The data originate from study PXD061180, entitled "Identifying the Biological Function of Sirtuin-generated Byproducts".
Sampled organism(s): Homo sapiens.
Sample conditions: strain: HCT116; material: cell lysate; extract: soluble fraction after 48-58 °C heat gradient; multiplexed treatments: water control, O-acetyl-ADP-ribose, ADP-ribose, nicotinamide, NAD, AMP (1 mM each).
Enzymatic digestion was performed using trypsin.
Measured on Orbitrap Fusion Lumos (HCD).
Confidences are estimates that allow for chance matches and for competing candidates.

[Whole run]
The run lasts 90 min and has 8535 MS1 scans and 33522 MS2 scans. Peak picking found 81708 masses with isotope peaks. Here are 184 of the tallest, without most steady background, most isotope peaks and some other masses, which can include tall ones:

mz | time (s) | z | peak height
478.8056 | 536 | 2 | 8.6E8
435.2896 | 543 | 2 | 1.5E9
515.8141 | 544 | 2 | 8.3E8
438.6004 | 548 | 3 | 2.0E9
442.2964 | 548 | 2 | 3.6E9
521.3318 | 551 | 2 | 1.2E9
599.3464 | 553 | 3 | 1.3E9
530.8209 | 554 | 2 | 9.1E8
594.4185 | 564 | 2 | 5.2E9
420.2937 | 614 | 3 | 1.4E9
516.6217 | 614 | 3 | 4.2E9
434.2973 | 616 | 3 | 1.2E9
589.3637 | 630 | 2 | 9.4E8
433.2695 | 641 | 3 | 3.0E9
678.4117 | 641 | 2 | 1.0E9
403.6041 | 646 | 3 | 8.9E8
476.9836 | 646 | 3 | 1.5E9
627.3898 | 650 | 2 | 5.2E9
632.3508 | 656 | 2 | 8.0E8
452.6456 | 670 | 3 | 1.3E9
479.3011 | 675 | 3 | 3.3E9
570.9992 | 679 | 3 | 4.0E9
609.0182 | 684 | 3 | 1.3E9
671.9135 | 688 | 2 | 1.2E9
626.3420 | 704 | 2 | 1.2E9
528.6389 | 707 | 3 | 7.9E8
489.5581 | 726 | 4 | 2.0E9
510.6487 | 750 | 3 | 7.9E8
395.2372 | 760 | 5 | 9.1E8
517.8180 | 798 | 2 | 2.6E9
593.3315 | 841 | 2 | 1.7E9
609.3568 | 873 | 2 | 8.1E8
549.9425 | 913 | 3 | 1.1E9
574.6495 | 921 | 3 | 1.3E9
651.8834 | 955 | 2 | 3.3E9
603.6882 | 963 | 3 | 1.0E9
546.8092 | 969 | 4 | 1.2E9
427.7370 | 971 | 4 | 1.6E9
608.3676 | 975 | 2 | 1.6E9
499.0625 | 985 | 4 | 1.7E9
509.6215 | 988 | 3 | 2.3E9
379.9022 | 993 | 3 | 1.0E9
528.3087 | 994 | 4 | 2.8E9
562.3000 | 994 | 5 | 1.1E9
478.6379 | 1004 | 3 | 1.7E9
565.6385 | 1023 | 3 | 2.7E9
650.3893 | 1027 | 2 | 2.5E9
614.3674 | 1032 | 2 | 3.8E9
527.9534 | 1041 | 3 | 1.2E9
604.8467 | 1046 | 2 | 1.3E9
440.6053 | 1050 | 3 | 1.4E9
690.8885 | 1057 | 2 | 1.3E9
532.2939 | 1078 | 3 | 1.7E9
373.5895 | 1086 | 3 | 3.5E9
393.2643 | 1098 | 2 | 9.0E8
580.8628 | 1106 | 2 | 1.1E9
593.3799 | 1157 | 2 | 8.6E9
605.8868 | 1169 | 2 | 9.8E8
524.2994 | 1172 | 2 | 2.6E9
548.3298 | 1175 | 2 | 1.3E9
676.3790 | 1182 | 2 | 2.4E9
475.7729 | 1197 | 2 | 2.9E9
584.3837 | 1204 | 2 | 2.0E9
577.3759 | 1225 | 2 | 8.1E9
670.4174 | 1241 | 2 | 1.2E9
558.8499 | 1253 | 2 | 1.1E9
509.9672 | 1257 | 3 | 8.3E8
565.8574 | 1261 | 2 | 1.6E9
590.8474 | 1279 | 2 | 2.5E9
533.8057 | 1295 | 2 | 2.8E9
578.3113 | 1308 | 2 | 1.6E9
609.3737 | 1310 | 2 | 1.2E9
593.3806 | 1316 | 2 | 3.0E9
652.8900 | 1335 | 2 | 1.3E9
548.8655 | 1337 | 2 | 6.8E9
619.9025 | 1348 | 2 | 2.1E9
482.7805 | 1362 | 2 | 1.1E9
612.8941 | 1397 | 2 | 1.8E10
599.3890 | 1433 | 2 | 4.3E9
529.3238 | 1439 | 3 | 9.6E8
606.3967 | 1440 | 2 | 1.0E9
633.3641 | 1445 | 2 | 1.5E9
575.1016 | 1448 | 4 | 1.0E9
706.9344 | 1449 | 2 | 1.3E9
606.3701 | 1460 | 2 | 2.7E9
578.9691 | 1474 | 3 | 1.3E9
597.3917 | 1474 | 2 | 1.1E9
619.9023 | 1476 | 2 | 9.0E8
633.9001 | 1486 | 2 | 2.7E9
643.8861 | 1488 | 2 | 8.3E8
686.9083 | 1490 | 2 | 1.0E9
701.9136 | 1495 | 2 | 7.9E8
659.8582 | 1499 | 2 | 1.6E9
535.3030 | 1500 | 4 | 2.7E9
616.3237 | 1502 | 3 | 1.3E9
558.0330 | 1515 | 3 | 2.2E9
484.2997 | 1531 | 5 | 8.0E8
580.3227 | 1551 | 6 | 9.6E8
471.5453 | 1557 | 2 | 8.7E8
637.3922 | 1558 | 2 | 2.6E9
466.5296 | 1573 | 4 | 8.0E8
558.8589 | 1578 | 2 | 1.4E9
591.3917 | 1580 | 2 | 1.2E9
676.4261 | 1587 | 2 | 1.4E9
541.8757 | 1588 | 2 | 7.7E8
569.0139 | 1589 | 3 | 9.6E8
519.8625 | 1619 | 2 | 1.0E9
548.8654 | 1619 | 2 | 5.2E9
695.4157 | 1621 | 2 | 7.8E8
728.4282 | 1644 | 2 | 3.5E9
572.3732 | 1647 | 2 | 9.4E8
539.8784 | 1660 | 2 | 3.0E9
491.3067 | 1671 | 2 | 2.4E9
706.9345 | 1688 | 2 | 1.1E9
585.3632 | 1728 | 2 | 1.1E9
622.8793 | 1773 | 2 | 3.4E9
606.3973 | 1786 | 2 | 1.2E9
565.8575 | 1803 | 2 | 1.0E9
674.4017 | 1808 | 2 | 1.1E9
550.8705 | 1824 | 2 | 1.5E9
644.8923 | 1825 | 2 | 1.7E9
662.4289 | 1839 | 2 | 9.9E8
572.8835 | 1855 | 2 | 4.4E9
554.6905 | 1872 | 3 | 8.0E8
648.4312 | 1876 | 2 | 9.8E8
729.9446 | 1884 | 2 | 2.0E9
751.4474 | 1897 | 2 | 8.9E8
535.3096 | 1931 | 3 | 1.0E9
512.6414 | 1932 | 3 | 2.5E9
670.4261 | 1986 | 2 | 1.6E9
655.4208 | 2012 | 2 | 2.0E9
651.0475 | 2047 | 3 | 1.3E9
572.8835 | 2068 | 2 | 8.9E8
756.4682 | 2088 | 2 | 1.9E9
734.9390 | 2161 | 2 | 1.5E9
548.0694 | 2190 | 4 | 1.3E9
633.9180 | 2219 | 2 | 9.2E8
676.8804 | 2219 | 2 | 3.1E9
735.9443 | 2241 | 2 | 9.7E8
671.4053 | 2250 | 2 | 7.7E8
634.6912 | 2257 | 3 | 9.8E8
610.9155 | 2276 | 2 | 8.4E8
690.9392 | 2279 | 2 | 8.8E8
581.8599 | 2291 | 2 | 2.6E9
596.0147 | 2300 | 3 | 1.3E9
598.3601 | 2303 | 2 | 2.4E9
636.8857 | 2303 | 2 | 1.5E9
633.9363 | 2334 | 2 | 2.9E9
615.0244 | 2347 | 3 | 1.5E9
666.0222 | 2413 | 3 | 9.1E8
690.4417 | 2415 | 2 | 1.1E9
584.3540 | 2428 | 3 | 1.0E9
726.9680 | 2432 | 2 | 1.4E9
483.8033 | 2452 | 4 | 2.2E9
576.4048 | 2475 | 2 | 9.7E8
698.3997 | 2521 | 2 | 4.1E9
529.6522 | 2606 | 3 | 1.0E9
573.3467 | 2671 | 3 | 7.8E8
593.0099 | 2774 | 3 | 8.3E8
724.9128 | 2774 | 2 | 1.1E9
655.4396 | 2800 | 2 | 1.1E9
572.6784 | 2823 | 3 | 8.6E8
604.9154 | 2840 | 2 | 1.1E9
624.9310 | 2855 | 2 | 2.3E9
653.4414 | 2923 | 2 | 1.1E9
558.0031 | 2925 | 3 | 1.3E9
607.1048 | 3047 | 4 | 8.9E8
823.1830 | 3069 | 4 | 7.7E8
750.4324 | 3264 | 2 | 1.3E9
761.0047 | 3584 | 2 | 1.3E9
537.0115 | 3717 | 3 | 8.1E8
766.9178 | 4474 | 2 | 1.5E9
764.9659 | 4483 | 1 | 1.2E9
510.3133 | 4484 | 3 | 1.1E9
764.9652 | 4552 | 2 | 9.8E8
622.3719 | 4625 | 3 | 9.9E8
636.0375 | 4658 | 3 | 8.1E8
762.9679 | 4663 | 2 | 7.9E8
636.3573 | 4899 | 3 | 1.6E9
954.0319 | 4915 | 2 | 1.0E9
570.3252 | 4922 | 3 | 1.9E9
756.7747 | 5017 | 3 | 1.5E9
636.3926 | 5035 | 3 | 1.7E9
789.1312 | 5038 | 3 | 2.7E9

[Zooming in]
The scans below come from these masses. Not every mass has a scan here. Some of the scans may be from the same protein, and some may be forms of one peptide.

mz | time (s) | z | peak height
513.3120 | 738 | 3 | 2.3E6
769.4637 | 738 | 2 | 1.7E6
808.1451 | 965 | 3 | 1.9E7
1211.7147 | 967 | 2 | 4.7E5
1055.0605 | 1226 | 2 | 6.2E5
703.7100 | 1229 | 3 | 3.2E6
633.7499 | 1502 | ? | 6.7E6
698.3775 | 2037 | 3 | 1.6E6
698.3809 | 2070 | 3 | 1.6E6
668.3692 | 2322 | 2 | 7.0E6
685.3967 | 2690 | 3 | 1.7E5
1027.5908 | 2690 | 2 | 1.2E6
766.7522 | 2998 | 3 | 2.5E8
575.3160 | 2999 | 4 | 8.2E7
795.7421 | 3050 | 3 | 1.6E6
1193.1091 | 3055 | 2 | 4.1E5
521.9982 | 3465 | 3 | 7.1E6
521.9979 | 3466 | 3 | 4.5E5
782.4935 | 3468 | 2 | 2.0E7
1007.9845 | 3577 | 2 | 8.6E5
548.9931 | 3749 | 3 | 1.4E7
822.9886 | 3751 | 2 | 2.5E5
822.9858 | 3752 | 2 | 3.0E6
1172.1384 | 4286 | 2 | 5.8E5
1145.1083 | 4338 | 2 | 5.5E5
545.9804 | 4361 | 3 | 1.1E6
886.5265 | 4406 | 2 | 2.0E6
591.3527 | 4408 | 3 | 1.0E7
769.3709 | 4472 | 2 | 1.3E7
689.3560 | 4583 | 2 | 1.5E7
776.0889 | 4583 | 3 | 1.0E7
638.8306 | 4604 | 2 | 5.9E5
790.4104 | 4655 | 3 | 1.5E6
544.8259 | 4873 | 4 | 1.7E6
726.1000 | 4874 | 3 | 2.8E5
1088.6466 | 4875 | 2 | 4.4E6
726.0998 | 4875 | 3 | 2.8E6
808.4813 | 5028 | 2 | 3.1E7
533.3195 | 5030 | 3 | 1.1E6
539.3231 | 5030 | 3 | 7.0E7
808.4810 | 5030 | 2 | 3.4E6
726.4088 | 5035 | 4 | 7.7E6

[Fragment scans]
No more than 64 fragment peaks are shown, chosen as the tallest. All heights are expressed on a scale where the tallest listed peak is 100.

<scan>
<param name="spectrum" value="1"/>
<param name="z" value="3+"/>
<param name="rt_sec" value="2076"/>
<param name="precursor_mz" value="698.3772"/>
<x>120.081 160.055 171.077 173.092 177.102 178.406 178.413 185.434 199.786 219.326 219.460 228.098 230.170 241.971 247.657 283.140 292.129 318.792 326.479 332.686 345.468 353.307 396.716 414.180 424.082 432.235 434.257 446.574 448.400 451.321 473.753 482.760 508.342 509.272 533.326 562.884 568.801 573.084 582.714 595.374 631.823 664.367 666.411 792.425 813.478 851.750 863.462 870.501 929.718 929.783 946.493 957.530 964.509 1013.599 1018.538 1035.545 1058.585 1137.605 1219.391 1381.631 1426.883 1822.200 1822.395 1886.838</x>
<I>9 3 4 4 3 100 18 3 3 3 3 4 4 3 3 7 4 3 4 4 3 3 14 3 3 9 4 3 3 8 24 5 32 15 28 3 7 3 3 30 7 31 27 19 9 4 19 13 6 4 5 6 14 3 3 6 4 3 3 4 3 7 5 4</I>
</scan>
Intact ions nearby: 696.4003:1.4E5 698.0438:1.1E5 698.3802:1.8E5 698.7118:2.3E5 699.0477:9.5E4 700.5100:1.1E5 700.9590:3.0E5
First choice: (+304.21)-EVMQATATSGFASGK(+304.21)
ID confidence: confident
Assignments: Imm-F 120.081 | int AT 173.092 | int SGF 292.129 | b1 434.257 | y1 451.321 | y2 508.342 | b2 533.326 | y3 595.374 | b3 664.367 | y4 666.411 | b4 792.425 | y5 813.478 | b5 863.462 | y6 870.501 | b6-H2O 946.493 | y7 957.530 | b6 964.509 | b7 1035.545 | y8 1058.585

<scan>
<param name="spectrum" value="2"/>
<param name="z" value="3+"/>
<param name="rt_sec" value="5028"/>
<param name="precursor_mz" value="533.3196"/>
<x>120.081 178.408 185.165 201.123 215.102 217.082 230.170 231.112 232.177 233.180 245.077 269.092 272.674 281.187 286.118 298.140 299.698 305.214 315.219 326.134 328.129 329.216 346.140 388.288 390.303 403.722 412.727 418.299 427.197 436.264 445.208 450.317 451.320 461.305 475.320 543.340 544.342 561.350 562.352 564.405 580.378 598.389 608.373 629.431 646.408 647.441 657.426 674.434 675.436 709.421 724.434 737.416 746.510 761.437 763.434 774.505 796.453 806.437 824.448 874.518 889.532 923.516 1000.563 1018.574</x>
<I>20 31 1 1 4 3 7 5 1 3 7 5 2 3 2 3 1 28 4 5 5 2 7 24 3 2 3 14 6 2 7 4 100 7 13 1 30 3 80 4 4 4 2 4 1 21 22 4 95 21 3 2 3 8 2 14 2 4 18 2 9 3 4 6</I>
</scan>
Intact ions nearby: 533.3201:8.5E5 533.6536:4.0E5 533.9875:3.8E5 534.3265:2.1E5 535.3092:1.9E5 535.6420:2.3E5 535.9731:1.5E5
First choice: (+304.21)-LGSLVDE(-18.01)FK(+304.21)
ID confidence: fairly confident
Alternatives: (+304.21)-LGSLVD(-18.01)EFK(+304.21) - doubtful
Assignments, taking the likeliest candidate: Imm-F 120.081 | int SL 201.123 | int VD 215.102 | y2++ 299.698 | cleaved tag 305.214 | int VDE(-18.01) 326.134 | a1 390.303 | y4-H2O++ 403.722 | y4++ 412.727 | b1 418.299 | y1 451.320 | b2 475.320 | b3-H2O 544.342 | b3 562.352 | y2-H2O 580.378 | y2 598.389 | a4 647.441 | b4-H2O 657.426 | b4 675.436 | y3 709.421 | a5 746.510 | b5 774.505 | y4-H2O 806.437 | y4 824.448 | b6 889.532 | y5 923.516 | b7 1000.563

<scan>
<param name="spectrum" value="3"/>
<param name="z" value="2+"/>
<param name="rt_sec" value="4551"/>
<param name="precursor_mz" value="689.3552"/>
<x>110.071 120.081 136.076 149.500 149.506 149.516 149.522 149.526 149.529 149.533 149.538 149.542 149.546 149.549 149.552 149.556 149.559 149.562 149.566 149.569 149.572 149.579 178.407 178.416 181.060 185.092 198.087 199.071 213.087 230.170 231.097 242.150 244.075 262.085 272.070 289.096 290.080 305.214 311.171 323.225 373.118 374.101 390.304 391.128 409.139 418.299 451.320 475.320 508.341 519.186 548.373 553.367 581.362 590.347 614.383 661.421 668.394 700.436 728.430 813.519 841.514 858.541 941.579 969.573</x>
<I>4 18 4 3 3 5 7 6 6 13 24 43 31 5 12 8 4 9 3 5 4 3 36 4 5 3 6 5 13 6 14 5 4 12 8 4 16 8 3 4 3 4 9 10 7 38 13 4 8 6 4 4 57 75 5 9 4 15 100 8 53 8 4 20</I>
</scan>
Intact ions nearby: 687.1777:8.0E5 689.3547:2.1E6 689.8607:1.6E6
First choice: (+304.21)-LYFLQC(+57.02)ET
ID confidence: fairly confident
Assignments: Imm-F 120.081 | Imm-Y 136.076 | y2-H2O 231.097 | int LQ 242.150 | int C(+57.02)E-CO 262.085 | int C(+57.02)E-H2O 272.070 | int QC(+57.02) 289.096 | int C(+57.02)E 290.080 | cleaved tag 305.214 | a1 390.304 | y3-H2O 391.128 | y3 409.139 | b1 418.299 | y4-H2O 519.186 | a2 553.367 | b2 581.362 | a3 700.436 | b3 728.430 | a4 813.519 | b4 841.514 | a5 941.579 | b5 969.573

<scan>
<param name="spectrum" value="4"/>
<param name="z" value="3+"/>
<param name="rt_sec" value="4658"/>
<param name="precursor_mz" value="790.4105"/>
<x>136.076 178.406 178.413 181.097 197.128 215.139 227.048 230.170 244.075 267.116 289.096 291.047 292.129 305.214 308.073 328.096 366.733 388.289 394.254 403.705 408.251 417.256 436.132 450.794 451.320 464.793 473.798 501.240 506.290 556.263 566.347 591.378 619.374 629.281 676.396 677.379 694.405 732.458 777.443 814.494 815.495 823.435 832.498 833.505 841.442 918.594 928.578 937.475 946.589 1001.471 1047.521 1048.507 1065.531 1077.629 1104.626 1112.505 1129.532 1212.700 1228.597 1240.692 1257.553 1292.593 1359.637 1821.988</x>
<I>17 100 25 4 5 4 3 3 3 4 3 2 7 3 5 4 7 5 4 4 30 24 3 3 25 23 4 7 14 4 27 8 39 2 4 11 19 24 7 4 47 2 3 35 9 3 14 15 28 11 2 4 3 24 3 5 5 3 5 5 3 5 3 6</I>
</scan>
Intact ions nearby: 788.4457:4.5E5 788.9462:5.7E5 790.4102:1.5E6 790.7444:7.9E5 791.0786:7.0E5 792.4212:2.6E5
First choice: (+304.21)-SNILTLMYQC(+57.02)M(+15.99)QDK(+304.21)
ID confidence: confident
Assignments: Imm-Y 136.076 | int LT-H2O 197.128 | int LT 215.139 | int QC(+57.02) 289.096 | int YQ 292.129 | cleaved tag 305.214 | int C(+57.02)M(+15.99) 308.073 | int QC(+57.02)M(+15.99) 436.132 | y1 451.320 | y5++ 501.240 | b2 506.290 | y6-H2O++ 556.263 | y2 566.347 | a3 591.378 | b3 619.374 | y3-H2O 676.396 | y3-NH3 677.379 | y3 694.405 | b4 732.458 | y4-CH4SO 777.443 | b5-H2O 815.495 | y4-H2O 823.435 | b5 833.505 | y4 841.442 | a6 918.594 | b6-H2O 928.578 | y5-CH4SO 937.475 | b6 946.589 | y5 1001.471 | y6-CH4SO 1065.531 | b7 1077.629 | y6-NH3 1112.505 | y6 1129.532 | a8 1212.700 | y7-CH4SO 1228.597 | b8 1240.692 | y7 1292.593 | y8-CH4SO 1359.637

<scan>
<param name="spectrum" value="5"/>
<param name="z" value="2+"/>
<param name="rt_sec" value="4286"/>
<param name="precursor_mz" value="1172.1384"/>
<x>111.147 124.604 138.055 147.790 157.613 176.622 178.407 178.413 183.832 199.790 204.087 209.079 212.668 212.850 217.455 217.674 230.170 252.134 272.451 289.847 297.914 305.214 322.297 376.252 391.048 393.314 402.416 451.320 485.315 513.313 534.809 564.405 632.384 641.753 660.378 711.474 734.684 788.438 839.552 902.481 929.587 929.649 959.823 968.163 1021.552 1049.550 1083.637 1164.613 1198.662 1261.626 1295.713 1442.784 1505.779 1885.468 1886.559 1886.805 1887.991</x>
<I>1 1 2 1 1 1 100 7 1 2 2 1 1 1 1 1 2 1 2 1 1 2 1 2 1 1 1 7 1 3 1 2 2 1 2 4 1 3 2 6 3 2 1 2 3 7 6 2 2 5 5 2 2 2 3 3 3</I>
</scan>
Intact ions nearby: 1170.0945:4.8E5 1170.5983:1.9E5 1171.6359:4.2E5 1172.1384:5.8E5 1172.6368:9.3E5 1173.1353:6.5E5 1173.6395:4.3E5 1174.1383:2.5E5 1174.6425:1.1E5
First choice: (+304.21)-AHFQNFPNGVTDFIK(+304.21)
ID confidence: confident
Assignments: cleaved tag 305.214 | b1 376.252 | y1 451.320 | a2 485.315 | b2 513.313 | y2 564.405 | a3 632.384 | b3 660.378 | y3 711.474 | b4 788.438 | b5 902.481 | a6 1021.552 | b6 1049.550 | y7 1083.637

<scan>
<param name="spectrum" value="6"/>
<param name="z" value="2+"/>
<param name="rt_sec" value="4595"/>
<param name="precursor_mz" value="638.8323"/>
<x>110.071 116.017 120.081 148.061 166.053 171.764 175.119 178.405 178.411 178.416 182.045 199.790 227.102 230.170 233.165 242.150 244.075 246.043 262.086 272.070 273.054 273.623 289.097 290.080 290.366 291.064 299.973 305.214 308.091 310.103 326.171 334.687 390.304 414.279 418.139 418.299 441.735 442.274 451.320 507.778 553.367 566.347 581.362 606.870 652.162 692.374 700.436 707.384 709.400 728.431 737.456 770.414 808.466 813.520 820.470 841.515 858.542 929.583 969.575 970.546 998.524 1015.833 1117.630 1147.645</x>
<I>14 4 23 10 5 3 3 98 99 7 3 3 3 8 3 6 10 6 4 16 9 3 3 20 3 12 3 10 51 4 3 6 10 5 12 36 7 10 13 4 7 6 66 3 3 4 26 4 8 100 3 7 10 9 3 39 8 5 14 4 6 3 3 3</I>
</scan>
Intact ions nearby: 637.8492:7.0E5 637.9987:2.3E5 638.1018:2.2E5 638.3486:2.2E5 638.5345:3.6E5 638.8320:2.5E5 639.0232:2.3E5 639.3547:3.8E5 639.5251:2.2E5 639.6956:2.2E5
Compared with scan 3, the neutral mass is about 101.05 Da lighter. Shared peaks include that scan's b1, b2, b3, b4 and b5. Moved by the same mass: that scan's y3 to 308.091 (y2 here).
First choice: (+304.21)-LYFLQC(+57.02)E
ID confidence: confident
Assignments: Imm-F 120.081 | y1 148.061 | int LQ 242.150 | int QC(+57.02) 289.097 | y2-H2O 290.080 | cleaved tag 305.214 | y2 308.091 | a1 390.304 | y3-H2O 418.139 | b1 418.299 | a2 553.367 | b2 581.362 | a3 700.436 | b3 728.431 | a4 813.520 | b4 841.515 | b5 969.575

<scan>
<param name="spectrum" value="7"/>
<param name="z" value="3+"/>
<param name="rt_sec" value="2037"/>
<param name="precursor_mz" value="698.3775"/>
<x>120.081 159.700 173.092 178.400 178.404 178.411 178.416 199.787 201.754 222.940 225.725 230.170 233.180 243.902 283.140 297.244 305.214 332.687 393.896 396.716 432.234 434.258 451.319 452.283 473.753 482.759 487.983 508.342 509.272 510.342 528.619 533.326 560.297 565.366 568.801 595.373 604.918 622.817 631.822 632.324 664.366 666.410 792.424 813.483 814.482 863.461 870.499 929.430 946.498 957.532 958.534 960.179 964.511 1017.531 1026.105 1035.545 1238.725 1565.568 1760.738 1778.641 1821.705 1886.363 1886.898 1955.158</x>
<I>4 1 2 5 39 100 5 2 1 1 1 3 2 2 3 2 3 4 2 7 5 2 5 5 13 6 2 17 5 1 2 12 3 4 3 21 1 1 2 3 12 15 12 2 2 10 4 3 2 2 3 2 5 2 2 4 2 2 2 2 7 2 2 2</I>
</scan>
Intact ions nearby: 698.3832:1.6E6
The same precursor as scan 1. Recurring here: scan 1's b7, y1, y2, y3, y4, y5, y6 and y7.
First choice: (+304.21)-EVMQATATSGFASGK(+304.21)
ID confidence: confident
Assignments: Imm-F 120.081 | cleaved tag 305.214 | b1 434.258 | y1 451.319 | y2 508.342 | b2 533.326 | y3 595.373 | b3 664.366 | y4 666.410 | b4 792.424 | y5 813.483 | b5 863.461 | y6 870.499 | b6-H2O 946.498 | y7 957.532 | b6 964.511 | b7-H2O 1017.531 | b7 1035.545

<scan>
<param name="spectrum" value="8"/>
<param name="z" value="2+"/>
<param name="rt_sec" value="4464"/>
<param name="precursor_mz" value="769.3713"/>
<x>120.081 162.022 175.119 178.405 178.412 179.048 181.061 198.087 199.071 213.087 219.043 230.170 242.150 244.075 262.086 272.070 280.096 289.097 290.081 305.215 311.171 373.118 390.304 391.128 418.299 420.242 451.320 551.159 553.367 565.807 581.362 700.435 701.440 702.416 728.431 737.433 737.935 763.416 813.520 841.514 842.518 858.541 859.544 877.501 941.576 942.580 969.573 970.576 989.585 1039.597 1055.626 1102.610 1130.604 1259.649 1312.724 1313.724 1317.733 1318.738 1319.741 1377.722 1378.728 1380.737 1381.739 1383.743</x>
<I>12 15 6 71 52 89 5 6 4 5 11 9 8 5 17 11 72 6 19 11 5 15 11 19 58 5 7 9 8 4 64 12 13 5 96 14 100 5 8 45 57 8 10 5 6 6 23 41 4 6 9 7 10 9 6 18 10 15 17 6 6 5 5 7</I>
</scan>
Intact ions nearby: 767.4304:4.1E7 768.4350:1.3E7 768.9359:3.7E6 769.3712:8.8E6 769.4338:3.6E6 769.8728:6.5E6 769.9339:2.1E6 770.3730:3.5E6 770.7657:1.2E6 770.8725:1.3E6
Relative to scan 3, this peptide measures about 160.03 Da heavier. The peaks in common include scan 3's b1, b2, b3, b4 and b5.
First choice: (+304.21)-LYFLQC(+57.02)ETC(+57.02)
ID confidence: confident
Assignments: Imm-F 120.081 | y1 179.048 | int LQ 242.150 | y2-H2O 262.086 | int C(+57.02)E-H2O 272.070 | y2 280.096 | int QC(+57.02) 289.097 | int C(+57.02)E 290.081 | cleaved tag 305.215 | a1 390.304 | y3-H2O 391.128 | b1 418.299 | y4-H2O 551.159 | a2 553.367 | b2 581.362 | a3 700.435 | b3 728.431 | a4 813.520 | b4 841.514 | a5 941.576 | a5 M+1 942.580 | b5 969.573

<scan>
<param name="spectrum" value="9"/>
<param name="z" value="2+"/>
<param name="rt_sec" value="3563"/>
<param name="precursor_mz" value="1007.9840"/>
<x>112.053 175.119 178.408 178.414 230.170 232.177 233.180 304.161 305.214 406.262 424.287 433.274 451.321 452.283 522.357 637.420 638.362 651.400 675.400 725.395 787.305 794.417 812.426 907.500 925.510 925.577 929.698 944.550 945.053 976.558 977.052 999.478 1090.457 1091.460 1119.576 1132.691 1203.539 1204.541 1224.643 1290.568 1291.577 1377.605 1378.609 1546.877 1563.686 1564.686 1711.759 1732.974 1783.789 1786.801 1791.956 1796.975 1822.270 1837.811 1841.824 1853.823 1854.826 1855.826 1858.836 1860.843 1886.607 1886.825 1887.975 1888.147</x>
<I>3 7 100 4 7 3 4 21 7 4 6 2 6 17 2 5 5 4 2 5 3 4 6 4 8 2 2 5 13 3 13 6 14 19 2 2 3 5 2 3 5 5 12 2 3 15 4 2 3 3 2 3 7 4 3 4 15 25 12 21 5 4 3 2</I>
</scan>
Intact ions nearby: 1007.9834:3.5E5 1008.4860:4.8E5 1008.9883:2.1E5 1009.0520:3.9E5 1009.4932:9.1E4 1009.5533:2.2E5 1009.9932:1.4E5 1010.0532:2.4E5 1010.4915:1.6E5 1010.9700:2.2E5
First choice: (+304.21)-FWSSLPSNVC(+57.02)NDER
ID confidence: confident
Assignments: y1 175.119 | y2 304.161 | cleaved tag 305.214 | a1 424.287 | b1 452.283 | b2 638.362 | b3 725.395 | b4-H2O 794.417 | b4 812.426 | b5-H2O 907.500 | b5 925.510 | prec-NH3++ 999.478 | y9 1090.457 | y10 1203.539 | y11 1290.568 | y12 1377.605 | y13 1563.686

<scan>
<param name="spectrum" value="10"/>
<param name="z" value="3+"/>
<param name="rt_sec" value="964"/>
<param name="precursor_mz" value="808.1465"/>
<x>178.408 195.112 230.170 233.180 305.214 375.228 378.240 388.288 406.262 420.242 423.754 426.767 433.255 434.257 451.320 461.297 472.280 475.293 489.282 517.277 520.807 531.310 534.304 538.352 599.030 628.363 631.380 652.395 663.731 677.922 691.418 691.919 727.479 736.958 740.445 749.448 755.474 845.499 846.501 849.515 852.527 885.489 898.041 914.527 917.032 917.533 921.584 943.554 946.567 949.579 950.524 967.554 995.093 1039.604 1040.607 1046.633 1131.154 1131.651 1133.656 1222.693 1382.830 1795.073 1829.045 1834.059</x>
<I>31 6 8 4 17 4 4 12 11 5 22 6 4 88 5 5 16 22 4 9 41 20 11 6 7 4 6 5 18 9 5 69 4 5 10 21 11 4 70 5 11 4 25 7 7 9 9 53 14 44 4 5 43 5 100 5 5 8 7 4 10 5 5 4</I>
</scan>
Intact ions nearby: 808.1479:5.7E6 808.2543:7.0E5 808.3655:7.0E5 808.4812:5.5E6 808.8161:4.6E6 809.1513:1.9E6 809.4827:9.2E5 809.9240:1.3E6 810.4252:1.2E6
First choice: (+304.21)-EPPPPQK(+304.21)PPPPNSK(+304.21)
ID confidence: confident
Assignments: int PP 195.112 | cleaved tag 305.214 | y4++ 375.228 | a1 406.262 | y5++ 423.754 | b1 434.257 | y1 451.320 | y6++ 472.280 | int PPPPQ 517.277 | y7++ 520.807 | b2 531.310 | y2 538.352 | y11+++ 599.030 | b3 628.363 | y12+++ 631.380 | y3 652.395 | y13+++ 663.731 | b7++ 691.919 | y8++ 736.958 | b8++ 740.445 | y4 749.448 | int PPQK(+304.21) 755.474 | y5 846.501 | y10++ 849.515 | int PPPQK(+304.21) 852.527 | y11++ 898.041 | y6 943.554 | y12++ 946.567 | int PPPPQK(+304.21) 949.579 | b6 950.524 | y13++ 995.093 | y7 1040.607 | b7 1382.830 | y11 1795.073

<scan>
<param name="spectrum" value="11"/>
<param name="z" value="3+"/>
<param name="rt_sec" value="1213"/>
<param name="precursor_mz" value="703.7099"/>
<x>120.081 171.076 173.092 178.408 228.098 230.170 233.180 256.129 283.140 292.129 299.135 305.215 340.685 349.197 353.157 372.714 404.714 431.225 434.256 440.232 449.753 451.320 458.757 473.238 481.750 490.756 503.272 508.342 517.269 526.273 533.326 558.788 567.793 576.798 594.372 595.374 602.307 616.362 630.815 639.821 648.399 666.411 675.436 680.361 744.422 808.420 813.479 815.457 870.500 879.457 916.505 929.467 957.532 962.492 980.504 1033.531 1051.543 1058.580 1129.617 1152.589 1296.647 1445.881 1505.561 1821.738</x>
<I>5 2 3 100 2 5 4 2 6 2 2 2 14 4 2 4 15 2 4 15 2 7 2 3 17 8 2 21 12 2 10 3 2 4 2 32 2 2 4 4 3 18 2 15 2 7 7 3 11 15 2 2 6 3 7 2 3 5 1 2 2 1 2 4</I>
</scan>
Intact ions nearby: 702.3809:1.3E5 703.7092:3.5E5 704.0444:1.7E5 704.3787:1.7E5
Compared with scan 7, the neutral mass is about 16.00 Da heavier. The peaks in common include scan 7's b2, y1, y2, y3, y4, y5, y6 and y7. Shifted by that mass: scan 7's b3 to 680.361, b4 to 808.420, b5 to 879.457, b6 to 980.504, b7 to 1051.543.
First choice: (+304.21)-EVM(+15.99)QATATSGFASGK(+304.21)
ID confidence: confident
Assignments: Imm-F 120.081 | int AT 173.092 | int SGF 292.129 | cleaved tag 305.215 | b1 434.256 | y1 451.320 | y2 508.342 | y13+++ 526.273 | b2 533.326 | y3 595.374 | b3-CH4SO 616.362 | y4-H2O 648.399 | y4 666.411 | b3 680.361 | b4-CH4SO 744.422 | b4 808.420 | y5 813.479 | b5-CH4SO 815.457 | y6 870.500 | b5 879.457 | b6-CH4SO 916.505 | y7 957.532 | b6-H2O 962.492 | b6 980.504 | b7-H2O 1033.531 | b7 1051.543 | y8 1058.580 | y9 1129.617 | b8 1152.589 | b10 1296.647

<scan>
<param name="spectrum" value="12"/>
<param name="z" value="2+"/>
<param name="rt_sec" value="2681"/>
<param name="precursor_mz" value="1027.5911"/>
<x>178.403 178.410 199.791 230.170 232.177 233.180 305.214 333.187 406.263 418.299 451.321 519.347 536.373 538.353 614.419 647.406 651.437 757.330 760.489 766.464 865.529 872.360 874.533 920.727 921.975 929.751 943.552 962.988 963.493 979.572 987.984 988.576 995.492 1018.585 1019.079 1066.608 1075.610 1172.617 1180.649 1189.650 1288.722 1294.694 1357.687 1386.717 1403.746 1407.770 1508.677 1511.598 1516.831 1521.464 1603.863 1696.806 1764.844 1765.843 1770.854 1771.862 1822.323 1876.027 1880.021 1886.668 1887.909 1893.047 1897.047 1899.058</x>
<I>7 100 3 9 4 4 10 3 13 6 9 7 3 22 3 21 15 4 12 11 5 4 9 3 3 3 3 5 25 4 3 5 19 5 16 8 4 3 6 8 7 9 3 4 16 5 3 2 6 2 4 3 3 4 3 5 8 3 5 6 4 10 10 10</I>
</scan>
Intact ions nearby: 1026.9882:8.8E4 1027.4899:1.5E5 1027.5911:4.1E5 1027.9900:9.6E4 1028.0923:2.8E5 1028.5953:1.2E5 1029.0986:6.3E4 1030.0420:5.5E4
First choice: (+304.21)-TLQLNNSNVDISK(+304.21)
ID confidence: confident
Assignments: cleaved tag 305.214 | b1 406.263 | y1 451.321 | b2 519.347 | y2 538.353 | b3 647.406 | y3 651.437 | b4 760.489 | y4 766.464 | y5 865.529 | b5 874.533 | y6 979.572 | b6 988.576 | prec-H2O++ 1018.585 | prec-NH3++ 1019.079 | y7 1066.608 | b7 1075.610 | b8-NH3 1172.617 | y8 1180.649 | b8 1189.650 | b9 1288.722 | y9 1294.694 | b10-NH3 1386.717 | b10 1403.746 | y10 1407.770 | b11 1516.831 | b12 1603.863

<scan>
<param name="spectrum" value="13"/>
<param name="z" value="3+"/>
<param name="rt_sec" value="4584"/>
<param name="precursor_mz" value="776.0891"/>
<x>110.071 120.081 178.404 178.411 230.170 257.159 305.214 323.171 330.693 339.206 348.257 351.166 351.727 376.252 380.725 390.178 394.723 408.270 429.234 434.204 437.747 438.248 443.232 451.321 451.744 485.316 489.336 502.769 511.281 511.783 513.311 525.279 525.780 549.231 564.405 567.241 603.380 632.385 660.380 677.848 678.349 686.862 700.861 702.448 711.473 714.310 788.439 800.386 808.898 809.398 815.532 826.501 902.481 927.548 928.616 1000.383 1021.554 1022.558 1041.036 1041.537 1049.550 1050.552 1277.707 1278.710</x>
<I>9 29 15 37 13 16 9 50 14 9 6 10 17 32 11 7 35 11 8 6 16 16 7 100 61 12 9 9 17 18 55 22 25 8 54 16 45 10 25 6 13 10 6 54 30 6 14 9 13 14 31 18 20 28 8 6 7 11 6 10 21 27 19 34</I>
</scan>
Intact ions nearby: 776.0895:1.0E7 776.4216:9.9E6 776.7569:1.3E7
Relative to scan 5, the neutral mass is about 17.02 Da lighter. Shared peaks include that scan's b2, b3, b4, b5, b6, y1, y2 and y3.
First choice: (+304.21)-AHFQNFPN(-17.03)GVTDFIK(+304.21)
ID confidence: leaning
Assignments: Imm-H 110.071 | Imm-F 120.081 | b2++ 257.159 | cleaved tag 305.214 | b3++ 330.693 | a1 348.257 | int PN(-17.03)GV 351.166 | b1 376.252 | int FQN 390.178 | b4++ 394.723 | b5-NH3++ 443.232 | y1 451.321 | b5++ 451.744 | a2 485.316 | b2 513.311 | b6++ 525.279 | b6++ M+1 525.780 | y2 564.405 | int PN(-17.03)GVTD 567.241 | a3 632.385 | b3 660.380 | y3 711.473 | b4 788.439 | y4 826.501 | b5 902.481 | y5 927.548 | a6 1021.554 | b6 1049.550 | b6 M+1 1050.552 | y9 1277.707

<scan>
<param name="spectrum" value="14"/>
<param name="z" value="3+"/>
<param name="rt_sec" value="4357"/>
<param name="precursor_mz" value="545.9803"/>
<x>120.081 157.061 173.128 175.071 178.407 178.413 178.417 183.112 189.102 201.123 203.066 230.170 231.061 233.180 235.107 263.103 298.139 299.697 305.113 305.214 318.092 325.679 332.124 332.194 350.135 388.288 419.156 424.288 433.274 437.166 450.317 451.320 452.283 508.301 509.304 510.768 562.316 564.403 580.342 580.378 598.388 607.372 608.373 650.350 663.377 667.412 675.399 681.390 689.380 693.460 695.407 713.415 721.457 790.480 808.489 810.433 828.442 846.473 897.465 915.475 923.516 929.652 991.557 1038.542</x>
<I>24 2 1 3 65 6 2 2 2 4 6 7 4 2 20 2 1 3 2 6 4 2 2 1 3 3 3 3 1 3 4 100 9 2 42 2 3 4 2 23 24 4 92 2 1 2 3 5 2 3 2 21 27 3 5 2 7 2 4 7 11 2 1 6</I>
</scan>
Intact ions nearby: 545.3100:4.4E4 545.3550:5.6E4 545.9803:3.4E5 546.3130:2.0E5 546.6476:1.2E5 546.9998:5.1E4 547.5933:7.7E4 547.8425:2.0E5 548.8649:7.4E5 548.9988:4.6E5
First choice: (+304.21)-FGVLSDN(+0.98)FK(+304.21)
ID confidence: confident
Assignments: Imm-F 120.081 | int LS-CO 173.128 | int SD-CO 175.071 | int LS-H2O 183.112 | int LS 201.123 | int SD 203.066 | int DN(+0.98) 231.061 | int N(+0.98)F-CO 235.107 | int N(+0.98)F 263.103 | y2++ 299.697 | cleaved tag 305.214 | int SDN(+0.98) 318.092 | a1 424.288 | y1 451.320 | b1 452.283 | b2 509.304 | a3 580.378 | y2 598.388 | b3 608.373 | a4 693.460 | y3-H2O 695.407 | y3 713.415 | b4 721.457 | b5-H2O 790.480 | b5 808.489 | y4-H2O 810.433 | y4 828.442 | y5-H2O 897.465 | y5 915.475 | b6 923.516 | b7 1038.542

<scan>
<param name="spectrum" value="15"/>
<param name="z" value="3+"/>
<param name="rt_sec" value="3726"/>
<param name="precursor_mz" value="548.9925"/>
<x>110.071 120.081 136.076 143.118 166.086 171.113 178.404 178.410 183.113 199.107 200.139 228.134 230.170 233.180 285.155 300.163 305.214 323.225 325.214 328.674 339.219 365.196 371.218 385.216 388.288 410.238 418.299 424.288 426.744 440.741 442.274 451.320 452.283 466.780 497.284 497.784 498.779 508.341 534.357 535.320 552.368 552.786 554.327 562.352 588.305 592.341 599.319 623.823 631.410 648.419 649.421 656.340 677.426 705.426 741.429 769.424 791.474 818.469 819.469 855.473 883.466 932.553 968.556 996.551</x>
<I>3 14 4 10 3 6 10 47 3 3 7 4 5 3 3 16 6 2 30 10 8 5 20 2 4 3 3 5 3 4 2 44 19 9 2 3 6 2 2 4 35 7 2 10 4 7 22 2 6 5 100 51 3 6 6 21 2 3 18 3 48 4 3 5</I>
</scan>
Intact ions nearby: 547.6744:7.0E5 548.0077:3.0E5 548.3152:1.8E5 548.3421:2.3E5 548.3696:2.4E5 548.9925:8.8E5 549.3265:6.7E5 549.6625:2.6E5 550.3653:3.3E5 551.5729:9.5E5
First choice: (+304.21)-FM(+15.99)GINIPTK(+304.21)
ID confidence: confident
Assignments: Imm-F 120.081 | int GI-CO 143.118 | int GI 171.113 | int PT 199.107 | int IN-CO 200.139 | int IN 228.134 | int GIN 285.155 | cleaved tag 305.214 | y3++ 325.214 | a1 424.288 | y1 451.320 | b1 452.283 | y2-H2O 534.357 | b2-CH4SO 535.320 | y2 552.368 | b3-CH4SO 592.341 | b2 599.319 | y3-H2O 631.410 | y3 649.421 | b3 656.340 | b4-CH4SO 705.426 | a4 741.429 | b4 769.424 | b5-CH4SO 819.469 | a5 855.473 | b5 883.466 | b6-CH4SO 932.553 | a6 968.556 | b6 996.551

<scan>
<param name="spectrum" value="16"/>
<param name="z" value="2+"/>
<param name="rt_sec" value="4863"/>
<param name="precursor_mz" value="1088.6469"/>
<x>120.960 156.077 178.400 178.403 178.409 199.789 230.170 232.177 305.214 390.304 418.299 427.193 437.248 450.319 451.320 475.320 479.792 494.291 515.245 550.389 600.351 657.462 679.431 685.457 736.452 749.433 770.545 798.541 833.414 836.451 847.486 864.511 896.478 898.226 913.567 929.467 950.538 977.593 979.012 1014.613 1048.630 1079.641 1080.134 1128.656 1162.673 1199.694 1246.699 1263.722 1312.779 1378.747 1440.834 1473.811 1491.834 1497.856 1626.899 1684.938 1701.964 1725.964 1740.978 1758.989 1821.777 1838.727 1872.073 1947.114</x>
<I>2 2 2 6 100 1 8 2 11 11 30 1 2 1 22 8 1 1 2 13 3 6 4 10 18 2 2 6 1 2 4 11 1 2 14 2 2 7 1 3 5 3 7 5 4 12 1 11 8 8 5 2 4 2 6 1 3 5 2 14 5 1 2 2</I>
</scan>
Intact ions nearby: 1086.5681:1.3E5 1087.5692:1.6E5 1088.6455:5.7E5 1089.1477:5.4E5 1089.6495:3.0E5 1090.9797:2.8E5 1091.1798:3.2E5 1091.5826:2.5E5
First choice: (+304.21)-IGPILDTNALQGEVK(+304.21)
ID confidence: confident
Assignments: cleaved tag 305.214 | a1 390.304 | b1 418.299 | y1 451.320 | b2 475.320 | y2 550.389 | a4 657.462 | y3 679.431 | b4 685.457 | y4 736.452 | a5 770.545 | b5 798.541 | y5-NH3 847.486 | y5 864.511 | b6 913.567 | y6 977.593 | b7 1014.613 | y7 1048.630 | prec-H2O++ 1079.641 | prec-NH3++ 1080.134 | b8 1128.656 | y8 1162.673 | b9 1199.694 | y9-NH3 1246.699 | y9 1263.722 | b10 1312.779 | y10 1378.747 | b11 1440.834 | y11-H2O 1473.811 | y11 1491.834 | b12 1497.856 | b13 1626.899 | y13-NH3 1684.938 | y13 1701.964 | b14 1725.964 | y14-H2O 1740.978 | y14 1758.989

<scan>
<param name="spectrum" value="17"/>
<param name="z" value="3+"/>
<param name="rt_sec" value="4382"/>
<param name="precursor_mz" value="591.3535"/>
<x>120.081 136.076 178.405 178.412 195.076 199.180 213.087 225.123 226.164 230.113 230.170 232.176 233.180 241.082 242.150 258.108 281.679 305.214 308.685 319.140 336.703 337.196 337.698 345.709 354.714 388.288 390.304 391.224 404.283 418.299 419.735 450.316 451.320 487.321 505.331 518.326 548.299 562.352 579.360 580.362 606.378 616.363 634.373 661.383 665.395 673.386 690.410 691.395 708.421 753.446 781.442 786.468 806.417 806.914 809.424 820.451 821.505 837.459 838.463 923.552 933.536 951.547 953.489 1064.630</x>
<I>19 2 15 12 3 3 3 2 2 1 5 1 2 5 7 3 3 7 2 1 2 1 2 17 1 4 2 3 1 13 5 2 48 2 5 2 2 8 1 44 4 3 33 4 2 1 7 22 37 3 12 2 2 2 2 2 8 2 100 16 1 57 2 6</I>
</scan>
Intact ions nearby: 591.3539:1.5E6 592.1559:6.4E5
First choice: (+304.21)-LSEFGLIQEK(+304.21)
ID confidence: confident
Assignments: Imm-F 120.081 | y1++ 226.164 | int QE-CO 230.113 | int IQ 242.150 | int QE 258.108 | y2-H2O++ 281.679 | cleaved tag 305.214 | y3-H2O++ 345.709 | y3++ 354.714 | a1 390.304 | b1 418.299 | y1 451.320 | b2-H2O 487.321 | b2 505.331 | y2-H2O 562.352 | y2 580.362 | a3 606.378 | b3-H2O 616.363 | b3 634.373 | y3-H2O 690.410 | y3-NH3 691.395 | y3 708.421 | a4 753.446 | b4 781.442 | b5-H2O 820.451 | y4 821.505 | b5 838.463 | a6 923.552 | b6-H2O 933.536 | b6 951.547 | b7 1064.630

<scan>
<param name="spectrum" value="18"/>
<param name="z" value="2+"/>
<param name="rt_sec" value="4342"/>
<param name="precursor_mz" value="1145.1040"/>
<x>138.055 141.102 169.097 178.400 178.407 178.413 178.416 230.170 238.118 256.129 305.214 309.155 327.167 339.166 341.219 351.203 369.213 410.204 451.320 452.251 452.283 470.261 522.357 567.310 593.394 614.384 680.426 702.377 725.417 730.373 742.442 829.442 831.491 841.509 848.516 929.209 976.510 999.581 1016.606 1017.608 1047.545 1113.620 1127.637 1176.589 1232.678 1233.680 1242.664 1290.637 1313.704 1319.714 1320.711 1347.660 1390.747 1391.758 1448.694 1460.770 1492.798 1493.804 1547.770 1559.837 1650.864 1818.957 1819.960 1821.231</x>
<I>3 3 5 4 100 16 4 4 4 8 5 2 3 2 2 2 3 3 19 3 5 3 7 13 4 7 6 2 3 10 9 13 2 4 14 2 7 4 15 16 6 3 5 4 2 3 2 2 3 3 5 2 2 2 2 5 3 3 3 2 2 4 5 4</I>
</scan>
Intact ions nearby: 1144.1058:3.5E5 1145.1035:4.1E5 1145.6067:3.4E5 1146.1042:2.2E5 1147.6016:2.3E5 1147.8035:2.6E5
First choice: (+304.21)-FDYVFAENGTVQYK(+304.21)
ID confidence: confident
Assignments: cleaved tag 305.214 | int YVF 410.204 | y1 451.320 | b1 452.283 | b2 567.310 | y2 614.384 | a3 702.377 | y3-NH3 725.417 | b3 730.373 | y3 742.442 | b4 829.442 | y4 841.509 | b5 976.510 | y6 999.581 | b6 1047.545 | y7 1113.620 | b7 1176.589 | y8 1242.664 | b8 1290.637 | y9 1313.704 | b9 1347.660 | b10 1448.694 | y10 1460.770 | b11 1547.770 | y11 1559.837

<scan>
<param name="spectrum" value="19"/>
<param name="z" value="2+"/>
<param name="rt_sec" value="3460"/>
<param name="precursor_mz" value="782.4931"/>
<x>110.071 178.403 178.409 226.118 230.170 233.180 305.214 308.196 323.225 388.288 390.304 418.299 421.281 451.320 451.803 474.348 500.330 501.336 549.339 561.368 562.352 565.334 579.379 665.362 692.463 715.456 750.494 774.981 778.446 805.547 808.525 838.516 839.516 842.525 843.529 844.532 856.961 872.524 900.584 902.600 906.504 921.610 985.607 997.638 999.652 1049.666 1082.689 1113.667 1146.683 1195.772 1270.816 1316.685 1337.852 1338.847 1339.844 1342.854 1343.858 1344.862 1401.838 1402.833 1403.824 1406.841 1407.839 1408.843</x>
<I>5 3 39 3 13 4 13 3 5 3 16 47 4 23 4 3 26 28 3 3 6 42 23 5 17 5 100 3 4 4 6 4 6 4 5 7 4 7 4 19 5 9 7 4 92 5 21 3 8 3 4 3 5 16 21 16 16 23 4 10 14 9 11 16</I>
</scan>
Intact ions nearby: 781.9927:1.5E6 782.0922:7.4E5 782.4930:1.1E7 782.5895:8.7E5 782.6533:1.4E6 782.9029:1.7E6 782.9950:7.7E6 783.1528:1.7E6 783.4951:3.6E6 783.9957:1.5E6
First choice: (+304.21)-LM(+15.99)PPLIQK(+304.21)
ID confidence: confident
Assignments: cleaved tag 305.214 | int PPL 308.196 | a1 390.304 | b1 418.299 | int PPLI 421.281 | y1 451.320 | y5++ 451.803 | y6++ 500.330 | b2-CH4SO 501.336 | int PPLIQ 549.339 | y2-H2O 561.368 | y2-NH3 562.352 | b2 565.334 | y2 579.379 | y3 692.463 | prec-CH4SO++ 750.494 | y4 805.547 | b5-CH4SO 808.525 | a5 844.532 | b5 872.524 | y5 902.600 | b6-CH4SO 921.610 | b6 985.607 | y6 999.652 | b7-CH4SO 1049.666 | y7-CH4SO 1082.689 | b7 1113.667 | y7 1146.683

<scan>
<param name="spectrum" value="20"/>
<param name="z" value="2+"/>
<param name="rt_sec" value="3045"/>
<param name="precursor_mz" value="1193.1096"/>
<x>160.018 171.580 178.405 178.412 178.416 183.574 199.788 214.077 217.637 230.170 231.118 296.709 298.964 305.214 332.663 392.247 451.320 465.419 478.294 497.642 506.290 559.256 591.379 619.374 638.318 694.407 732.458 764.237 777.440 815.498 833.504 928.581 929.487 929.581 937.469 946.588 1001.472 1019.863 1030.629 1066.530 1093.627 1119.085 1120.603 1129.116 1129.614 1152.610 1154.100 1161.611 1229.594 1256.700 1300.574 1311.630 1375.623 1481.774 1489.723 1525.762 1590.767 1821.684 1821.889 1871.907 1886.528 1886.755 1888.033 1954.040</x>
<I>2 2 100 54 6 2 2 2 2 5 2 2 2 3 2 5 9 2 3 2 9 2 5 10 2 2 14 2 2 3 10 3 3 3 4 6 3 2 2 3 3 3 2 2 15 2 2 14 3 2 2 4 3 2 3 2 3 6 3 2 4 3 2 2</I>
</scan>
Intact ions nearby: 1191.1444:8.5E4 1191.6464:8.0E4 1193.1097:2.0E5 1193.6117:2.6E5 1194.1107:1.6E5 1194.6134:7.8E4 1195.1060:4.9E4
Compared with scan 4, the neutral mass is about 15.99 Da heavier. Shared peaks include scan 4's b2, b3, b4, b5, b6, y1, y3 and y5. Shifted by that mass: that scan's b7 to 1093.627, b8 to 1256.700.
First choice: (+304.21)-SNILTLM(+15.99)YQC(+57.02)M(+15.99)QDK(+304.21)
ID confidence: confident
Assignments: cleaved tag 305.214 | b1 392.247 | y1 451.320 | a2 478.294 | b2 506.290 | a3 591.379 | b3 619.374 | y3 694.407 | b4 732.458 | y4-CH4SO 777.440 | b5-H2O 815.498 | b5 833.504 | b6-H2O 928.581 | y5-CH4SO 937.469 | b6 946.588 | y5 1001.472 | b7 1093.627 | b8 1256.700 | y8-CH4SO 1375.623

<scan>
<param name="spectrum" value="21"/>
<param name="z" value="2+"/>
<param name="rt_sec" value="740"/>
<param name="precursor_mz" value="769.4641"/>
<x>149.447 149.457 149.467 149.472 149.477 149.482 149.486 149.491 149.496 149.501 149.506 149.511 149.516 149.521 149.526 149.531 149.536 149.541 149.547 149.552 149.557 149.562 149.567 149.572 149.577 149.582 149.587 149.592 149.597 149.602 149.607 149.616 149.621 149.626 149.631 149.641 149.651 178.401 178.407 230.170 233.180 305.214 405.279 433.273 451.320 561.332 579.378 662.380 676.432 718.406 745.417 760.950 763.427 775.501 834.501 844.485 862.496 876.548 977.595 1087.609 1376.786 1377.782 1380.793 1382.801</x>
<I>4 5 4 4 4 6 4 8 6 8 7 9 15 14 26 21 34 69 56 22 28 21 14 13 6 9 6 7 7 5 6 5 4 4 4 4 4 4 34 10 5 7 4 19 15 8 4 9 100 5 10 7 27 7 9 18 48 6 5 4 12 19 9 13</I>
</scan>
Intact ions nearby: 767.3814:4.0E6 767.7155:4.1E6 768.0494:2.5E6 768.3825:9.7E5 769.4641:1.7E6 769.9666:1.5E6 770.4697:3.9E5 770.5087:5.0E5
First choice: (+304.21)-QQTTVPQK(+304.21)
ID confidence: confident
Assignments: cleaved tag 305.214 | a1 405.279 | b1 433.273 | y1 451.320 | b2 561.332 | y2 579.378 | b3 662.380 | y3 676.432 | b4-H2O 745.417 | prec-NH3++ 760.950 | b4 763.427 | y4 775.501 | a5 834.501 | b5-H2O 844.485 | b5 862.496 | y5 876.548 | y6 977.595 | b7 1087.609

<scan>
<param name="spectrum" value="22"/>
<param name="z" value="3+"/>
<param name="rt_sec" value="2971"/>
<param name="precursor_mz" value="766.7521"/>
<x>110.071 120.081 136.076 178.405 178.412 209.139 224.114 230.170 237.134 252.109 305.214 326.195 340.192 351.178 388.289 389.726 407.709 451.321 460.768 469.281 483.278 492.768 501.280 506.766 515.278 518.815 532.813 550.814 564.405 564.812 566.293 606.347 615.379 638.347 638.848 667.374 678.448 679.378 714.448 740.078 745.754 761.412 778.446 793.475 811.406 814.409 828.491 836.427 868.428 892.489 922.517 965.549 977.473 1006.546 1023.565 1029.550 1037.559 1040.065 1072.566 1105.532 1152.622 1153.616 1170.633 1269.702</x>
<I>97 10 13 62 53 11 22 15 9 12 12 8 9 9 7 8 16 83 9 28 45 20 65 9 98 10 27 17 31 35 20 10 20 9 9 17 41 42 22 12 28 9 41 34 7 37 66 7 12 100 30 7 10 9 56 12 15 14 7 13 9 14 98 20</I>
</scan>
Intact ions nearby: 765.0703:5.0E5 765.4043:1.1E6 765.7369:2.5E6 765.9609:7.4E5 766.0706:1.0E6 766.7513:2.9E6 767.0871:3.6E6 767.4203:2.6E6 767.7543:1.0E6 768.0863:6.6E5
First choice: (+304.21)-GM(+15.99)GLVNHVFTEDNLK(+304.21)
ID confidence: confident
Assignments: Imm-H 110.071 | Imm-F 120.081 | int HV-CO 209.139 | int NH-CO 224.114 | int HV 237.134 | int NH 252.109 | cleaved tag 305.214 | int VNH 351.178 | y1 451.321 | b7-NH3++ 506.766 | b7++ 515.278 | y2 564.405 | b8++ 564.812 | b3 566.293 | b4-CH4SO 615.379 | b9++ 638.347 | b9++ M+1 638.848 | y3 678.448 | b4 679.378 | b5-CH4SO 714.448 | b5 778.446 | y4 793.475 | b6-CH4SO 828.491 | b6 892.489 | y5 922.517 | b7-CH4SO 965.549 | y6-NH3 1006.546 | y6 1023.565 | b7 1029.550 | y7-H2O 1152.622 | y7-NH3 1153.616 | y7 1170.633 | y8 1269.702

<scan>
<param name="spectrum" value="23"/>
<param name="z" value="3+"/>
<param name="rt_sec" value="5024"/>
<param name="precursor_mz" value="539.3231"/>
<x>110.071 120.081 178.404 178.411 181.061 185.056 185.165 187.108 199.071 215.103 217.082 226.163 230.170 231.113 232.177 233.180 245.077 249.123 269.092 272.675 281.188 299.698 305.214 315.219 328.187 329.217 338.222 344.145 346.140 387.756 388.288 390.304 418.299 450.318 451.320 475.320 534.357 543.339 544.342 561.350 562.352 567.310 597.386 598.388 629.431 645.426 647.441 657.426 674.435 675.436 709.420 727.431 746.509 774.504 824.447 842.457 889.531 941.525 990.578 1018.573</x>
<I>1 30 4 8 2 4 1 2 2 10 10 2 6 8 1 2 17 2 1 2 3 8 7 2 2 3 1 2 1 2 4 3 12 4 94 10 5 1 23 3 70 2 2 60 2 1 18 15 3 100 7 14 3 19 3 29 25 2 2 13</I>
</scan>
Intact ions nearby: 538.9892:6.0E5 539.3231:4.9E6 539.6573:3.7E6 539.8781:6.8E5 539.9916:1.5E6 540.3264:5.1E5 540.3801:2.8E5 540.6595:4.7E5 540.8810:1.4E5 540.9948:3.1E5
Relative to scan 2, the neutral mass is about 18.01 Da heavier. Shared peaks include scan 2's b2, b3, b4, b5, b6, y1, y2 and y2++. Shifted by that mass: that scan's b7 to 1018.573, y3 to 727.431, y4 to 842.457, y5 to 941.525.
First choice: (+304.21)-LGSLVDEFK(+304.21)
ID confidence: confident
Assignments: Imm-F 120.081 | int VD-CO 187.108 | int VD 215.103 | int DE-CO 217.082 | y1++ 226.163 | int DE 245.077 | y2++ 299.698 | cleaved tag 305.214 | int LVD 328.187 | int VDE 344.145 | a1 390.304 | b1 418.299 | y1 451.320 | b2 475.320 | a3 534.357 | b3-H2O 544.342 | b3 562.352 | y2 598.388 | a4 647.441 | b4-H2O 657.426 | b4 675.436 | y3-H2O 709.420 | y3 727.431 | a5 746.509 | b5 774.504 | y4-H2O 824.447 | y4 842.457 | b6 889.531 | y5 941.525 | a7 990.578 | b7 1018.573

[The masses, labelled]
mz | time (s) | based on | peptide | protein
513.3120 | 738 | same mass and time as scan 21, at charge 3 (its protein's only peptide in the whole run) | (+304.21)-QQTTVPQK(+304.21) | POLDIP3 (rests on one peptide)
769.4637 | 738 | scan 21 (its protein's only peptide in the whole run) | (+304.21)-QQTTVPQK(+304.21) | POLDIP3 (rests on one peptide)
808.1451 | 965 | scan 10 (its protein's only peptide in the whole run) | (+304.21)-EPPPPQK(+304.21)PPPPNSK(+304.21) | MLLT1 (rests on one peptide)
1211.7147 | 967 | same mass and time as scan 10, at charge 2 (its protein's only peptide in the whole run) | (+304.21)-EPPPPQK(+304.21)PPPPNSK(+304.21) | MLLT1 (rests on one peptide)
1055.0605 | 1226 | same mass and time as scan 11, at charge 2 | (+304.21)-EVM(+15.99)QATATSGFASGK(+304.21) | WAC
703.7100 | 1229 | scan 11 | (+304.21)-EVM(+15.99)QATATSGFASGK(+304.21) | WAC
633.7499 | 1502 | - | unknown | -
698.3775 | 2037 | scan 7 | (+304.21)-EVMQATATSGFASGK(+304.21) | WAC
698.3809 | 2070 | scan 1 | (+304.21)-EVMQATATSGFASGK(+304.21) | WAC
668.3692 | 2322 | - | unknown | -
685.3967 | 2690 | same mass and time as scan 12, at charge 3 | (+304.21)-TLQLNNSNVDISK(+304.21) | WAC (or a close relative)
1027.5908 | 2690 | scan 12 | (+304.21)-TLQLNNSNVDISK(+304.21) | WAC (or a close relative)
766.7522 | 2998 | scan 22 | (+304.21)-GM(+15.99)GLVNHVFTEDNLK(+304.21) | PPAT
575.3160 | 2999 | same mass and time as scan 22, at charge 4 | (+304.21)-GM(+15.99)GLVNHVFTEDNLK(+304.21) | PPAT
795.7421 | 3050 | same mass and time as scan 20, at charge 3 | (+304.21)-SNILTLM(+15.99)YQC(+57.02)M(+15.99)QDK(+304.21) | TNPO1
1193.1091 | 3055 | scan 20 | (+304.21)-SNILTLM(+15.99)YQC(+57.02)M(+15.99)QDK(+304.21) | TNPO1
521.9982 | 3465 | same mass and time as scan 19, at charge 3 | (+304.21)-LM(+15.99)PPLIQK(+304.21) | TNPO1 (or a close relative)
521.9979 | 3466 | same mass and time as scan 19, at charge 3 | (+304.21)-LM(+15.99)PPLIQK(+304.21) | TNPO1 (or a close relative)
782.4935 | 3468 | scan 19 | (+304.21)-LM(+15.99)PPLIQK(+304.21) | TNPO1 (or a close relative)
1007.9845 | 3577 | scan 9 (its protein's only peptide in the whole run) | (+304.21)-FWSSLPSNVC(+57.02)NDER | GPC4 (rests on one peptide)
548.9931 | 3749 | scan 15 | (+304.21)-FM(+15.99)GINIPTK(+304.21) | PPAT
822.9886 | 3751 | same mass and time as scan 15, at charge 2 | (+304.21)-FM(+15.99)GINIPTK(+304.21) | PPAT
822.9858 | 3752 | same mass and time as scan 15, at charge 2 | (+304.21)-FM(+15.99)GINIPTK(+304.21) | PPAT
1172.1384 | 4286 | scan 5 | (+304.21)-AHFQNFPNGVTDFIK(+304.21) | TNPO1
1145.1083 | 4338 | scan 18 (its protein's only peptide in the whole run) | (+304.21)-FDYVFAENGTVQYK(+304.21) | PMM1 (rests on one peptide)
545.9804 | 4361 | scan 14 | (+304.21)-FGVLSDN(+0.98)FK(+304.21) | PPAT
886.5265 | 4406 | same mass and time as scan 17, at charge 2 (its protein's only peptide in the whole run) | (+304.21)-LSEFGLIQEK(+304.21) | ACAD9 (rests on one peptide)
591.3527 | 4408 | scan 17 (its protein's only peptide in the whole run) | (+304.21)-LSEFGLIQEK(+304.21) | ACAD9 (rests on one peptide)
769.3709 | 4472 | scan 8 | (+304.21)-LYFLQC(+57.02)ETC(+57.02) | EIF2S2
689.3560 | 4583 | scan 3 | (+304.21)-LYFLQC(+57.02)ET | EIF2S2
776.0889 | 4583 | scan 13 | (+304.21)-AHFQNFPN(-17.03)GVTDFIK(+304.21) (uncertain) | TNPO1, if the peptide is right
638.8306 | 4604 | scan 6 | (+304.21)-LYFLQC(+57.02)E | EIF2S2
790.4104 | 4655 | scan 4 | (+304.21)-SNILTLMYQC(+57.02)M(+15.99)QDK(+304.21) | TNPO1
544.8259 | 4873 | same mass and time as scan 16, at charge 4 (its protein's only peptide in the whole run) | (+304.21)-IGPILDTNALQGEVK(+304.21) | PPP2R1B (rests on one peptide)
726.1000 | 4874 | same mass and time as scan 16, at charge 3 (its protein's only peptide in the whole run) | (+304.21)-IGPILDTNALQGEVK(+304.21) | PPP2R1B (rests on one peptide)
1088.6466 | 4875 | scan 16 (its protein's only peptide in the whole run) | (+304.21)-IGPILDTNALQGEVK(+304.21) | PPP2R1B (rests on one peptide)
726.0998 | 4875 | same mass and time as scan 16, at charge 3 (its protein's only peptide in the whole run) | (+304.21)-IGPILDTNALQGEVK(+304.21) | PPP2R1B (rests on one peptide)
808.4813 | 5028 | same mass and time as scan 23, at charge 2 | (+304.21)-LGSLVDEFK(+304.21) | XRCC6
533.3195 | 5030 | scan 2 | (+304.21)-LGSLVDE(-18.01)FK(+304.21) (site uncertain) | XRCC6
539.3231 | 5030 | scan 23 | (+304.21)-LGSLVDEFK(+304.21) | XRCC6
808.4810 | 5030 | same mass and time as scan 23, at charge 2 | (+304.21)-LGSLVDEFK(+304.21) | XRCC6
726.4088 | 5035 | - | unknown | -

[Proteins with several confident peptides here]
- Scans 1, 7, 11 and 12: 2 peptides of Isoform 4 of WW domain-containing adapter protein with coiled-coil (WAC, Q9BTA9-5). These scans cover residues 190-204 and 270-282 of its 544 residues. 1 of the peptides could also come from a close relative.
- Scans 3, 6 and 8: 3 peptides of Eukaryotic translation initiation factor 2 subunit 2 (EIF2S2, P20042). These scans cover residues 297-305 of its 333 residues.
- Scans 4, 5, 19 and 20: 3 peptides of Transportin-1 (TNPO1, Q92973). These scans cover residues 86-100, 573-580 and 674-687 of its 898 residues. 1 of the peptides could also come from a close relative. Scan 13 may belong here too.
- Scans 14, 15 and 22: 3 peptides of Amidophosphoribosyltransferase (PPAT, Q06203). These scans cover residues 66-80, 373-381 and 427-435 of its 517 residues.